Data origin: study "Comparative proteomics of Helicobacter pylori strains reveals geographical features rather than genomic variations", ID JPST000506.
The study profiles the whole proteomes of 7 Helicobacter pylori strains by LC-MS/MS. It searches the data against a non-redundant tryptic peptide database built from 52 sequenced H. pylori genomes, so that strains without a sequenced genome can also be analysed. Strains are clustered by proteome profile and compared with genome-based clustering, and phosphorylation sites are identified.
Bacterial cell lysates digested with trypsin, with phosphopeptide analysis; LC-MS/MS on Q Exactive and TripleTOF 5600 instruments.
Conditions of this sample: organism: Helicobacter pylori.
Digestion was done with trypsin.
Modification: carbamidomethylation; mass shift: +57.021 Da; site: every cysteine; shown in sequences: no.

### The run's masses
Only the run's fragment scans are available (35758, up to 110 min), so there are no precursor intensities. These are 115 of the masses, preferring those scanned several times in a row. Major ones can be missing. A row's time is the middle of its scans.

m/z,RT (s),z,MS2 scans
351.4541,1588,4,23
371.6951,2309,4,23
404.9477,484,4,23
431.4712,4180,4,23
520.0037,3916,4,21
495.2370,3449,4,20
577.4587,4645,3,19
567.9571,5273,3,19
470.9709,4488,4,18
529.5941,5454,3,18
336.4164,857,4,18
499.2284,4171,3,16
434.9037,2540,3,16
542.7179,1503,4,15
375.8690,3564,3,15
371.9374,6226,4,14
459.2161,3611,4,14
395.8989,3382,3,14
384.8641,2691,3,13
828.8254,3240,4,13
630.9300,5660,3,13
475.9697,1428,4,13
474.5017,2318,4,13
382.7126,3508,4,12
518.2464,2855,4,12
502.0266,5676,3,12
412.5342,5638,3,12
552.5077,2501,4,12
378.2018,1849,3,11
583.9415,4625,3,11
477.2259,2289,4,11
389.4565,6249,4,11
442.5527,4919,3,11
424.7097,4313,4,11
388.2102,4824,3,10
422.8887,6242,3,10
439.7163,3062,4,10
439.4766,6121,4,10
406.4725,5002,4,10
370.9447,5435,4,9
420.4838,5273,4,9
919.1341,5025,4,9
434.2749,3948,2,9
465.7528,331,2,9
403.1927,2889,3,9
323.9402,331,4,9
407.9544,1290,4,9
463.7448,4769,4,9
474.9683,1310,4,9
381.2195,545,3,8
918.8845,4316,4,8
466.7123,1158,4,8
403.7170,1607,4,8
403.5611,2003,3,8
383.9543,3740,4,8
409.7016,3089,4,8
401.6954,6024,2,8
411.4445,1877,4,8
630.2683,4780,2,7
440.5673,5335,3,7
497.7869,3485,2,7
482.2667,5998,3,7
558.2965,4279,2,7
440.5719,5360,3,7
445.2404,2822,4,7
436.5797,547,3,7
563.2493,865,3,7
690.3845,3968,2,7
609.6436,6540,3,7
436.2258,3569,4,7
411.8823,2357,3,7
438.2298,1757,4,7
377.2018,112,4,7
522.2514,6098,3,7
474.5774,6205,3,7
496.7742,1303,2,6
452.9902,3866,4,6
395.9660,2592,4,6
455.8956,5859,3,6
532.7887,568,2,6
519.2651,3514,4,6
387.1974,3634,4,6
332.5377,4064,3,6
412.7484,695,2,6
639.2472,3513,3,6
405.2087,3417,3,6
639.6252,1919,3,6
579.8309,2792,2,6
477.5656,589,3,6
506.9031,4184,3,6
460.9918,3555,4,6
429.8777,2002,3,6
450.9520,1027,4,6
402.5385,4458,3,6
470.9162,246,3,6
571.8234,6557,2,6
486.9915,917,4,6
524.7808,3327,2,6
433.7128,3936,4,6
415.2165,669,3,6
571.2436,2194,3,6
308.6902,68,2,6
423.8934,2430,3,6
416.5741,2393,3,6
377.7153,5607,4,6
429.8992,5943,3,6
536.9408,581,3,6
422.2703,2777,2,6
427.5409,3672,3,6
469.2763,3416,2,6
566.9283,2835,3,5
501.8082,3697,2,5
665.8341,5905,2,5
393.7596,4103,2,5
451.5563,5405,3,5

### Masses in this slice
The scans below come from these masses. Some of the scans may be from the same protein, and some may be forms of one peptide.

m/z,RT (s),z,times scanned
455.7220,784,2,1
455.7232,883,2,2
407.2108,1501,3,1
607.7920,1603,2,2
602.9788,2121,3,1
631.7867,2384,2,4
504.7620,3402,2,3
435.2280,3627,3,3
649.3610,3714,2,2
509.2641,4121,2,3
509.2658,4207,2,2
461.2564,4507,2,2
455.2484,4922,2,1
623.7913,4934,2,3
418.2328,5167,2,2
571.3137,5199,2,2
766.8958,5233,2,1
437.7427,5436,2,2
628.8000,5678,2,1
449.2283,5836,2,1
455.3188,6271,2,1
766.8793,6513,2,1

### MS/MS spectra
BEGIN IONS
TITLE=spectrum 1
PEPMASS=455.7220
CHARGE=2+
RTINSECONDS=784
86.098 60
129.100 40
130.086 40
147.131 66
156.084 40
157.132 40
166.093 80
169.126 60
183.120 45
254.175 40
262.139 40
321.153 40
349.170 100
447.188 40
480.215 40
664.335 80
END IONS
Top candidate: VM(ox)ALMSDK
Certainty: secure
Other candidates: none
What each peak is: 86.098 = imm L/I | 130.086 = y1-NH3 | 262.139 = y2 | 349.170 = y3 | 447.188 = internal LMSD | 480.215 = y4 | 664.335 = y6

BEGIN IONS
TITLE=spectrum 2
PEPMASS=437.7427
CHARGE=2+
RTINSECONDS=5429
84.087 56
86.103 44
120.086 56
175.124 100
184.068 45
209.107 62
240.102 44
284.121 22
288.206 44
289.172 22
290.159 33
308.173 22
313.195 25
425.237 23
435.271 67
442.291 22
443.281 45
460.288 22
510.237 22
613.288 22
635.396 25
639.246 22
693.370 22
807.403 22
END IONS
Top candidate: not identified

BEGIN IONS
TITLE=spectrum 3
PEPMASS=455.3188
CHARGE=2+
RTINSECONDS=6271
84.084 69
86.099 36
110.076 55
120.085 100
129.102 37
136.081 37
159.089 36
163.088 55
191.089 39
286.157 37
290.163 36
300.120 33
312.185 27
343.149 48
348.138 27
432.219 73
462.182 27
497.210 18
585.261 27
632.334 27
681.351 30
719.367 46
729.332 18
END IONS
Top candidate: unassigned

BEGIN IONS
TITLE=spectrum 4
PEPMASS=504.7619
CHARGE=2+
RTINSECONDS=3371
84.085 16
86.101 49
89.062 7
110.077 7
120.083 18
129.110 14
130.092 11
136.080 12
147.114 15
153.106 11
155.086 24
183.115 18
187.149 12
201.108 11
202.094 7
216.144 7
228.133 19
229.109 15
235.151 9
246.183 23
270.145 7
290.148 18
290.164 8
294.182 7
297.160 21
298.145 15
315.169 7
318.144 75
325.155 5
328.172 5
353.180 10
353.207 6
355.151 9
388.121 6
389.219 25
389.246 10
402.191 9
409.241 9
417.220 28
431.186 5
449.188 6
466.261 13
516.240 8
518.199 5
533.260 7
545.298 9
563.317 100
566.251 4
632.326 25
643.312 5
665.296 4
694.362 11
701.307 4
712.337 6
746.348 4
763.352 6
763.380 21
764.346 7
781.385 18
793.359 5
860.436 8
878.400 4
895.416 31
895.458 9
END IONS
Top candidate: INSMPGYVK
Certainty: secure
Other candidates: none
What each peak is: 147.114 = y1 | 228.133 = b2 | 246.183 = y2 | 297.160 = b3-H2O | 298.145 = b3-NH3 | 315.169 = b3 | 318.144 = internal PGY | 409.241 = y3 | 449.188 = internal MPGY | 466.261 = y4 | 563.317 = y5 | 694.362 = y6 | 763.352 = b7 | 763.380 = y7-H2O | 781.385 = y7 | 878.400 = y8-NH3

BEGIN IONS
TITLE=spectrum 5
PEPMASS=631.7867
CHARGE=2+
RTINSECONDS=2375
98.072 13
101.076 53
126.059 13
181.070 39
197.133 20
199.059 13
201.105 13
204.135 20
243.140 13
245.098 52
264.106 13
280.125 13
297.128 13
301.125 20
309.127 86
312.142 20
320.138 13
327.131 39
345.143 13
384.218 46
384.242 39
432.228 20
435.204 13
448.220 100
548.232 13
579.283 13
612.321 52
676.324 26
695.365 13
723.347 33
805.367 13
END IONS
Top candidate: ESQLEPMPM(ox)GK
Certainty: uncertain
Other candidates: ESQLEPM(ox)PMGK (uncertain)
The site of the modification is ambiguous.
What each peak is (top candidate): 204.135 = y2 | 327.131 = b3-H2O | 345.143 = b3 | 448.220 = y4 | 612.321 = y6-CH4SO | 676.324 = y6 | 805.367 = y7

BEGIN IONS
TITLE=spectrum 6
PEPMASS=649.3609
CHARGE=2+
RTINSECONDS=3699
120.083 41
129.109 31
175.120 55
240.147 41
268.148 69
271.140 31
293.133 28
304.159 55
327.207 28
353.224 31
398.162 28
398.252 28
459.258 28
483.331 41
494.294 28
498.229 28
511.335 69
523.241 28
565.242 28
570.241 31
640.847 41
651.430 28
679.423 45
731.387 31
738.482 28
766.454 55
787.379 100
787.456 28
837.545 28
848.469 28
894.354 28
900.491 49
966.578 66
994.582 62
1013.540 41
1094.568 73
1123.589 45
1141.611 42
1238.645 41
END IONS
Top candidate: RQILPASVEER
Certainty: secure
Other candidates: none
What each peak is: 175.120 = y1 | 304.159 = y2 | 398.252 = b3 | 511.335 = b4 | 640.847 = precursor-NH3^2+ | 651.430 = a6 | 679.423 = b6 | 766.454 = b7 | 787.379 = y7 | 900.491 = y8 | 994.582 = b9 | 1123.589 = b10 | 1141.611 = y10

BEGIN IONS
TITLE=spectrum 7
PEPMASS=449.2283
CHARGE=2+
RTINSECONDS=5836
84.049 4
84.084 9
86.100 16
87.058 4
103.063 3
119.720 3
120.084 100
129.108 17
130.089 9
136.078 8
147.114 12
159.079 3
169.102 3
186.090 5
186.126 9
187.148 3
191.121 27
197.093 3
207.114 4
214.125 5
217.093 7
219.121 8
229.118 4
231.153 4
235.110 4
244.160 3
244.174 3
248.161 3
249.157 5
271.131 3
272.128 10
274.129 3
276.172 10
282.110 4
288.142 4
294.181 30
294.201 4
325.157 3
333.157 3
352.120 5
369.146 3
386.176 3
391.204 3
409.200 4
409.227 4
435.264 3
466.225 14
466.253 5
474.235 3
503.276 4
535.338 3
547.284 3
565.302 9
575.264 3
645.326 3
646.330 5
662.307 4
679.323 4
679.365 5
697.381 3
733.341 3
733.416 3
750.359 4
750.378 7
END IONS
Top candidate: FANVGDFK
Certainty: secure
Other candidates: none
What each peak is: 120.084 = imm F | 130.089 = y1-NH3 | 147.114 = y1 | 191.121 = a2 | 276.172 = y2-H2O | 294.181 = y2 | 333.157 = b3 | 391.204 = y3-H2O | 409.200 = y3 | 466.225 = y4 | 547.284 = y5-H2O | 565.302 = y5 | 662.307 = y6-NH3 | 733.341 = b7-H2O | 750.378 = y7

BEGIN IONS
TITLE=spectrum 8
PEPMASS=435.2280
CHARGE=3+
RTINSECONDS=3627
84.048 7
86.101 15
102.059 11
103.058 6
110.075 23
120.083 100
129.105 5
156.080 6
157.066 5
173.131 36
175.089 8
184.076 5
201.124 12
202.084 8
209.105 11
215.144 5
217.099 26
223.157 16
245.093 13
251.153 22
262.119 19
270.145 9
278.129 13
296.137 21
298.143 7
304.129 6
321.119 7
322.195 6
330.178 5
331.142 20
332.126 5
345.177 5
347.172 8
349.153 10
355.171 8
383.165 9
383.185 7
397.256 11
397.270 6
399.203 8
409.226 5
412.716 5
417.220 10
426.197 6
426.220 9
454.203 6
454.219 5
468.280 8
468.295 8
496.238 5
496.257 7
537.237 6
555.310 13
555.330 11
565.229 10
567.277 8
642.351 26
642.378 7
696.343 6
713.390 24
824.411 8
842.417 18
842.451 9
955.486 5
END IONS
Top candidate: FNSLEASSAHLK
Certainty: secure
Other candidates: none
What each peak is: 120.083 = imm F | 245.093 = b2-NH3 | 262.119 = b2 | 296.137 = internal SAH | 331.142 = b3-H2O | 332.126 = b3-NH3 | 349.153 = b3 | 397.256 = y3 | 412.716 = y8-H2O^2+ | 468.295 = y4 | 555.330 = y5 | 642.351 = y6 | 713.390 = y7 | 824.411 = y8-H2O | 842.451 = y8

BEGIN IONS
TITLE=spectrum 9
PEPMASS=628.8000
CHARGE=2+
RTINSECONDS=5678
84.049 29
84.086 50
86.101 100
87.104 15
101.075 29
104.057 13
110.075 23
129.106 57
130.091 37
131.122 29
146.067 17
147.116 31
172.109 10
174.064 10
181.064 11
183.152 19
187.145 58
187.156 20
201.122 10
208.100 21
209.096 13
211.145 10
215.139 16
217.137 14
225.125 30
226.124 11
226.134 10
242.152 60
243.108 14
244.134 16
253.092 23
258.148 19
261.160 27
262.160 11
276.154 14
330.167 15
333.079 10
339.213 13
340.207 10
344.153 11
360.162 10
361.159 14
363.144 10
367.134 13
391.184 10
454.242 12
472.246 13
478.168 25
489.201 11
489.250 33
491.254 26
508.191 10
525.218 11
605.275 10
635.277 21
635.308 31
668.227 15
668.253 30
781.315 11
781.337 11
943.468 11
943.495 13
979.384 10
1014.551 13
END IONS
Top candidate: (ac)-MQNHDLESIK
Certainty: probable
Other candidates: none
What each peak is: 147.116 = y1 | 668.253 = b5 | 781.337 = b6 | 979.384 = b8-H2O

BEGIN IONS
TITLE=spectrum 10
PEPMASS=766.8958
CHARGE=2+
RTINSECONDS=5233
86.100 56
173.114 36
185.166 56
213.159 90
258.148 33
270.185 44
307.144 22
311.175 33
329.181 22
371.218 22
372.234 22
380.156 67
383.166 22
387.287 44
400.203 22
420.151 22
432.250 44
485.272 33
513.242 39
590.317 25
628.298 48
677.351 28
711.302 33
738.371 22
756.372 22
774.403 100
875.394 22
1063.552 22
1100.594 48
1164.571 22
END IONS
Top candidate: IVGVTAAM(ox)PSGTGLDK
Certainty: probable
Other candidates: none
What each peak is: 86.100 = imm L/I | 185.166 = a2 | 213.159 = b2 | 258.148 = internal GVT | 270.185 = b3 | 432.250 = y4 | 590.317 = y6 | 677.351 = y7 | 774.403 = y8 | 1164.571 = y12

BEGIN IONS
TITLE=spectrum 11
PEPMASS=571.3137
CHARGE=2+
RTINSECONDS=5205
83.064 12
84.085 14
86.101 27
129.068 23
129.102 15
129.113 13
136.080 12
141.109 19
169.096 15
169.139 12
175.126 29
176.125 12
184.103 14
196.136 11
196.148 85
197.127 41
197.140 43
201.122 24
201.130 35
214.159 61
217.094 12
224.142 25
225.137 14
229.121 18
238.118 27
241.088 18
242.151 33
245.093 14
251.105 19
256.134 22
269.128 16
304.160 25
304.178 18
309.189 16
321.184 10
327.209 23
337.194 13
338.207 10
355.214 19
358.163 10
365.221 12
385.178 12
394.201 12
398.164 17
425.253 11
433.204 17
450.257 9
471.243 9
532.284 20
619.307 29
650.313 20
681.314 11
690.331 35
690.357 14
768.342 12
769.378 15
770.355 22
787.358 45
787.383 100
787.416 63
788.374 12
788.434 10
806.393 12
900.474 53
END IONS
Against scan 6, the neutral mass is about 156.09 Da lighter. Recurring here: scan 6's y2, y7 and y8. Moved by the same mass: scan 6's b3 to 242.151 (b2 here).
Top candidate: QILPASVEER
Certainty: secure
Other candidates: none
What each peak is: 129.113 = imm R | 214.159 = a2 | 224.142 = b2-H2O | 242.151 = b2 | 304.160 = y2 | 338.207 = b3-NH3 | 358.163 = internal VEE | 394.201 = y7^2+ | 433.204 = y3 | 619.307 = y5 | 690.331 = y6 | 769.378 = y7-H2O | 770.355 = y7-NH3 | 787.383 = y7 | 900.474 = y8

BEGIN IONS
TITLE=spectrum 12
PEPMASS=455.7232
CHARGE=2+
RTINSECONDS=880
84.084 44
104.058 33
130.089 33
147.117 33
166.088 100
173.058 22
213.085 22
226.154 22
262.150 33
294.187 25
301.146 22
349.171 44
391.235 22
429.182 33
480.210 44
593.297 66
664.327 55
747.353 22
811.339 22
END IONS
Same precursor as scan 1, but 2 min later. The peaks in common include scan 1's y3, y4 and y6.
Top candidate: VM(ox)ALMSDK
Certainty: secure
Other candidates: none
What each peak is: 130.089 = y1-NH3 | 349.171 = y3 | 480.210 = y4 | 593.297 = y5 | 664.327 = y6

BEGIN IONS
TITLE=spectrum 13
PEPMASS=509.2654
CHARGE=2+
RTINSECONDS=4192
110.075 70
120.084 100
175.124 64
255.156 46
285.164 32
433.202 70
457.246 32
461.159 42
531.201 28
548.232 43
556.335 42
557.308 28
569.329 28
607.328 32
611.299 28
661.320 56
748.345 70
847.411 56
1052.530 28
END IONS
Top candidate: GIVSIDEER
Certainty: secure
Other candidates: none
What each peak is: 433.202 = y3 | 531.201 = y4-NH3 | 548.232 = y4 | 661.320 = y5 | 748.345 = y6 | 847.411 = y7

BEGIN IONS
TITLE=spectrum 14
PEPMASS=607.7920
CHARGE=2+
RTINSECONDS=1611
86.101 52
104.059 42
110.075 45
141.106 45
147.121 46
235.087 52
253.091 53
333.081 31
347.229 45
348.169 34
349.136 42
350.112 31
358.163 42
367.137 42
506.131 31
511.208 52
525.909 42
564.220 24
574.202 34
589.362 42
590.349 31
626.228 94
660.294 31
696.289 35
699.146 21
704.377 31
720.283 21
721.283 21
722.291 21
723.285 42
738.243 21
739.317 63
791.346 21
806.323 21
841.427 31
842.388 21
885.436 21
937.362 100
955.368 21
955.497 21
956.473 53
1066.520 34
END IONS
Top candidate: MQNHDLESIK
Certainty: secure
Other candidates: none
What each peak is: 347.229 = y3 | 367.137 = internal NHD | 511.208 = b4 | 589.362 = y5 | 626.228 = b5 | 704.377 = y6 | 722.291 = b6-NH3 | 739.317 = b6 | 841.427 = y7 | 955.497 = y8 | 1066.520 = y9-NH3

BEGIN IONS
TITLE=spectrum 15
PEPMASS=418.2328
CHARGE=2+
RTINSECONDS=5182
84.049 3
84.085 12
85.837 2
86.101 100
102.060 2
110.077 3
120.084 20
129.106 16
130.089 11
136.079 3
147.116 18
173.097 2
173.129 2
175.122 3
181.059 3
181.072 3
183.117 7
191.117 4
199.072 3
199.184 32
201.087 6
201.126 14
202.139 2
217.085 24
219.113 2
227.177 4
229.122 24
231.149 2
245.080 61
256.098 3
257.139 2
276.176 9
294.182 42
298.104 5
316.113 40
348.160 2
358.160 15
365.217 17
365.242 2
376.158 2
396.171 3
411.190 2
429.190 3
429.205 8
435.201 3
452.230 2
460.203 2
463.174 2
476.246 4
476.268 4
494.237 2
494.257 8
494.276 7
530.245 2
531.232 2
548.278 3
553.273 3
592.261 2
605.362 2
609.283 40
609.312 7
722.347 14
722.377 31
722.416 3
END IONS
Top candidate: ILDEAFK
Certainty: secure
Other candidates: none
What each peak is: 130.089 = y1-NH3 | 147.116 = y1 | 199.184 = a2 | 227.177 = b2 | 294.182 = y2 | 298.104 = internal DEA-H2O | 316.113 = internal DEA | 358.160 = internal LDE | 365.217 = y3 | 476.246 = y4-H2O | 494.257 = y4 | 592.261 = y5-NH3 | 609.283 = y5 | 722.377 = y6

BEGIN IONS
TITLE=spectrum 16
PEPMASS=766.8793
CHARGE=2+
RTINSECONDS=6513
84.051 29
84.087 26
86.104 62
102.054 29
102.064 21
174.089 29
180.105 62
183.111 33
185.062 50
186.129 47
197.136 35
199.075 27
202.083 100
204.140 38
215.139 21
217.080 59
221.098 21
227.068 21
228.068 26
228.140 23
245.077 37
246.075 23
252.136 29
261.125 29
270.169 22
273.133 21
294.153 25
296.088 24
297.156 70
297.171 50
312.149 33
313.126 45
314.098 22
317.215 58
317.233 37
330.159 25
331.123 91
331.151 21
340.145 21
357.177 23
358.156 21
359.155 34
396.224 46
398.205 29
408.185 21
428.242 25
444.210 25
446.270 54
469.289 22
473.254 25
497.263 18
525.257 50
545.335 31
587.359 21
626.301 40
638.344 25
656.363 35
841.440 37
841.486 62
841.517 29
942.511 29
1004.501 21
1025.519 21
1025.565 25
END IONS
Top candidate: NSEIM(ox)TPAQVELGK
Certainty: secure
Other candidates: none
What each peak is: 102.054 = imm E | 174.089 = a2 | 202.083 = b2 | 297.156 = internal PAQ | 314.098 = b3-NH3 | 317.215 = y3 | 331.123 = b3 | 357.177 = internal QVE | 396.224 = internal PAQV | 398.205 = internal TPAQ | 444.210 = b4 | 446.270 = y4 | 545.335 = y5 | 656.363 = y6-NH3 | 841.486 = y8 | 942.511 = y9 | 1025.565 = y10-CH4SO

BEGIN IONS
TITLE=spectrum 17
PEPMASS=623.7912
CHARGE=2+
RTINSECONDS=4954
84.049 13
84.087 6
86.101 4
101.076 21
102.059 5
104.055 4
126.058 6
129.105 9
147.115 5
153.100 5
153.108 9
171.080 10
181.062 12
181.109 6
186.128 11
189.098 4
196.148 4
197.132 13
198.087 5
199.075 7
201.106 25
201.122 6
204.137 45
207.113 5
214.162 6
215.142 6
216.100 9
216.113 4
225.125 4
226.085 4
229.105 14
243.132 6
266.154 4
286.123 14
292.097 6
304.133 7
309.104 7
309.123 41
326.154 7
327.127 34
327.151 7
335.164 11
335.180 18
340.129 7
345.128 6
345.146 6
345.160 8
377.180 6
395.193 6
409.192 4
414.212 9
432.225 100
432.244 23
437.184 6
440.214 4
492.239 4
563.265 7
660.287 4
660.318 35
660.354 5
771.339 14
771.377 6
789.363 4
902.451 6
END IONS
Top candidate: ESQLEPMPMGK
Certainty: secure
Other candidates: none
What each peak is: 104.055 = imm M | 129.105 = y1-H2O | 147.115 = y1 | 199.075 = b2-H2O | 204.137 = y2 | 216.100 = internal SQ | 286.123 = internal PMG | 326.154 = internal PMP | 327.127 = b3-H2O | 335.180 = y3 | 345.146 = b3 | 395.193 = y7^2+ | 432.225 = y4 | 440.214 = b4-H2O | 563.265 = y5 | 660.318 = y6 | 771.339 = y7-H2O | 789.363 = y7 | 902.451 = y8

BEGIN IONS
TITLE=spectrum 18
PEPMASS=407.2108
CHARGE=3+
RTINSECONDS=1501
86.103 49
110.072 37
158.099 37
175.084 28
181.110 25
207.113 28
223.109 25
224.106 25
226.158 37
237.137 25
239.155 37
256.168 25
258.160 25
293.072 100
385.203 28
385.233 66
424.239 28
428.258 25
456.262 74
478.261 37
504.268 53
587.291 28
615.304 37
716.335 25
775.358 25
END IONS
Top candidate: VREAMESIER
Certainty: probable
Other candidates: none
What each peak is: 239.155 = b2-NH3 | 456.262 = b4 | 504.268 = y4 | 587.291 = b5 | 615.304 = y5-H2O | 716.335 = b6

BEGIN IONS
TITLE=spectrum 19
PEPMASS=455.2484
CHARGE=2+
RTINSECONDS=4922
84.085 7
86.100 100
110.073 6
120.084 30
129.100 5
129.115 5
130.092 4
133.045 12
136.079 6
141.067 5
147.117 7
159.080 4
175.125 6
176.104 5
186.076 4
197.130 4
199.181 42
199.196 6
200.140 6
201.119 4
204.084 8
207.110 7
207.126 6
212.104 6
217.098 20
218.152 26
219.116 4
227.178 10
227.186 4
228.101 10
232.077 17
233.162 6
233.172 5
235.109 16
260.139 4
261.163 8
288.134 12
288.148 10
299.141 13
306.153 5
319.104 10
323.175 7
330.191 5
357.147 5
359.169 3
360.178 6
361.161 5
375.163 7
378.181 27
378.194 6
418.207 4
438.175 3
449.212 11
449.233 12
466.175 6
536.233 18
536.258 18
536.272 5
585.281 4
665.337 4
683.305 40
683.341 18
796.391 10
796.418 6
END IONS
Top candidate: ILFSACAK
Certainty: secure
Other candidates: none
What each peak is: 120.084 = imm F | 133.045 = imm C(cam) | 199.181 = a2 | 200.140 = y2-H2O | 218.152 = y2 | 227.178 = b2 | 361.161 = y3-NH3 | 378.181 = y3 | 449.212 = y4 | 466.175 = internal FSAC | 536.258 = y5 | 683.305 = y6 | 796.391 = y7

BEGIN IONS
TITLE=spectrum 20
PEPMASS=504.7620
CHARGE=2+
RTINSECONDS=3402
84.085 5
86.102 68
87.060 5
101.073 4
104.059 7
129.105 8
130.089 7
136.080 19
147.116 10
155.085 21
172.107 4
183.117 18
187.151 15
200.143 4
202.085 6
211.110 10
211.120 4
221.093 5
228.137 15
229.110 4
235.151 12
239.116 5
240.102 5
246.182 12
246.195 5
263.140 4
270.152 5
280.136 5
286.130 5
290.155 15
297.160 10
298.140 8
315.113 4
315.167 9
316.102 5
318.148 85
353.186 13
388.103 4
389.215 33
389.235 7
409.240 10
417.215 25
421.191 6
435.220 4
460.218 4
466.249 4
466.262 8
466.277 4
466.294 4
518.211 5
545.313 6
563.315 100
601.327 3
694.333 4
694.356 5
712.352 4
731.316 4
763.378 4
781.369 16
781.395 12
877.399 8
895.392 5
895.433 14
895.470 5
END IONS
Same precursor as scan 4. Shared peaks include that scan's b2, b3, y2, y3, y4, y5, y6 and y7.
Top candidate: INSMPGYVK
Certainty: secure
Other candidates: none
What each peak is: 200.143 = a2 | 211.110 = b2-NH3 | 228.137 = b2 | 246.182 = y2 | 297.160 = b3-H2O | 298.140 = b3-NH3 | 315.167 = b3 | 409.240 = y3 | 417.215 = internal PGYV | 466.262 = y4 | 563.315 = y5 | 694.356 = y6 | 763.378 = y7-H2O | 781.395 = y7 | 895.433 = y8

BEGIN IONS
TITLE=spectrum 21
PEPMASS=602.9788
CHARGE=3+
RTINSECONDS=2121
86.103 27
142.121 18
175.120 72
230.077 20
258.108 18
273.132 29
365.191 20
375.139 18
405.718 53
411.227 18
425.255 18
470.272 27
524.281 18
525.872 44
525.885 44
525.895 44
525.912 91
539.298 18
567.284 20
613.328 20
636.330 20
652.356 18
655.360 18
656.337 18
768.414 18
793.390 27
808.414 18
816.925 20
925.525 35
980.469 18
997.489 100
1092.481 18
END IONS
Top candidate: no confident match

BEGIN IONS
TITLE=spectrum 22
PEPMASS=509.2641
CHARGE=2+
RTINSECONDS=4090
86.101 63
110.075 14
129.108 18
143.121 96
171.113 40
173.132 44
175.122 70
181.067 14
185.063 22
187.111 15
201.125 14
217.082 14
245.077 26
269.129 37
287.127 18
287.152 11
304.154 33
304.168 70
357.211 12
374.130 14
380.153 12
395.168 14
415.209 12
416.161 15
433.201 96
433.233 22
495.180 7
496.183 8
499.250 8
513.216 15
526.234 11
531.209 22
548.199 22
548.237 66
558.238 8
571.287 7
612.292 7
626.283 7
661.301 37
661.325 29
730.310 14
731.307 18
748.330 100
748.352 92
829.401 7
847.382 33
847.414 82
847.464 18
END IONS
The same precursor as scan 13, but 2 min earlier. Recurring here: scan 13's y3, y4, y5, y6 and y7.
Top candidate: GIVSIDEER
Certainty: secure
Other candidates: none
What each peak is: 143.121 = a2 | 171.113 = b2 | 175.122 = y1 | 187.111 = internal VS | 201.125 = internal SI | 217.082 = internal DE-CO | 245.077 = internal DE | 304.168 = y2 | 357.211 = b4 | 415.209 = y7-H2O^2+ | 433.201 = y3 | 531.209 = y4-NH3 | 548.237 = y4 | 661.325 = y5 | 731.307 = y6-NH3 | 748.352 = y6 | 829.401 = y7-H2O | 847.414 = y7

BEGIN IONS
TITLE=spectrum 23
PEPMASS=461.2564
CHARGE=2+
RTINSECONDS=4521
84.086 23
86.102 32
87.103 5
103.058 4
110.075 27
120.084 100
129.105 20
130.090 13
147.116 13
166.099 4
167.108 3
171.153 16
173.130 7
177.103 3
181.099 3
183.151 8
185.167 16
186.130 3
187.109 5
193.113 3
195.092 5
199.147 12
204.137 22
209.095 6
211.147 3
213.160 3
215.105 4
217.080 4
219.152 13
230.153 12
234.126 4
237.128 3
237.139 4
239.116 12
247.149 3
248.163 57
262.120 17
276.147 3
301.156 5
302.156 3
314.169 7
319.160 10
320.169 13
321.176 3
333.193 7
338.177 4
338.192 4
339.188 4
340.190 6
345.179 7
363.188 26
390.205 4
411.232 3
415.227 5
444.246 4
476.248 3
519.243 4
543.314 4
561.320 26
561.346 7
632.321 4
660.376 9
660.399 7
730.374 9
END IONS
Top candidate: GGFVVVDTK
Certainty: secure
Other candidates: none
What each peak is: 230.153 = y2-H2O | 234.126 = a3 | 248.163 = y2 | 262.120 = b3 | 345.179 = y3-H2O | 363.188 = y3 | 444.246 = y4-H2O | 543.314 = y5-H2O | 561.320 = y5 | 660.399 = y6

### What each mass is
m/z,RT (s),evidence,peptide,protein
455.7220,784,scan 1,VM(ox)ALMSDK,Biotin carboxylase (A0A3N5DD14)
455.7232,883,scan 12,VM(ox)ALMSDK,Biotin carboxylase (A0A3N5DD14)
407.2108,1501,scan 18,VREAMESIER,pcm
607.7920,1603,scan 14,MQNHDLESIK,Peptidyl-prolyl cis-trans isomerase (A0A439CBQ8)
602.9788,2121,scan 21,no label,-
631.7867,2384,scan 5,ESQLEPMPM(ox)GK (site uncertain),Cytochrome-c peroxidase (A0AAE7P742)
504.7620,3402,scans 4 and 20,INSMPGYVK,Cytochrome-c peroxidase (A0AAE7P742)
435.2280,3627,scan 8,FNSLEASSAHLK,gap
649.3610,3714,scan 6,RQILPASVEER,queH
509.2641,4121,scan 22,GIVSIDEER,gap
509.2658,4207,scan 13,GIVSIDEER,gap
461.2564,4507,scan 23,GGFVVVDTK,Lipoprotein (A0A7K1NZ10)
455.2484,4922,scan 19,ILFSACAK,pcm
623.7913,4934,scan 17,ESQLEPMPMGK,Cytochrome-c peroxidase (A0AAE7P742)
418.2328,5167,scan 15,ILDEAFK,gap
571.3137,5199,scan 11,QILPASVEER,queH
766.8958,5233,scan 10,IVGVTAAM(ox)PSGTGLDK,dxs
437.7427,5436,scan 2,no label,-
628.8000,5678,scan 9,(ac)-MQNHDLESIK,Peptidyl-prolyl cis-trans isomerase (A0A439CBQ8)
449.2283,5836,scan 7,FANVGDFK,Cytochrome-c peroxidase (A0AAE7P742)
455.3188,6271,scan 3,no label,-
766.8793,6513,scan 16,NSEIM(ox)TPAQVELGK,Cytochrome-c peroxidase (A0AAE7P742)

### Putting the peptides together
- Scans 4, 5, 7, 16, 17 and 20: 4 peptides of Cytochrome-c peroxidase (HG562_07255, A0AAE7P742). These scans cover residues 30-40, 59-72, 165-173 and 258-265 of its 350 residues.
- Scans 6 and 11: 2 peptides of Epoxyqueuosine reductase QueH (queH, A0A7K1NYZ3). These scans cover residues 200-210 of its 368 residues.
- Scans 8, 13, 15 and 22: 3 peptides of Type I glyceraldehyde-3-phosphate dehydrogenase (gap, A0AAE7P599). These scans cover residues 100-111, 160-166 and 268-276 of its 330 residues.
- Scans 18 and 19: 2 peptides of Protein-L-isoaspartate O-methyltransferase (pcm, P56133). These scans cover residues 23-32 and 145-152 of its 209 residues.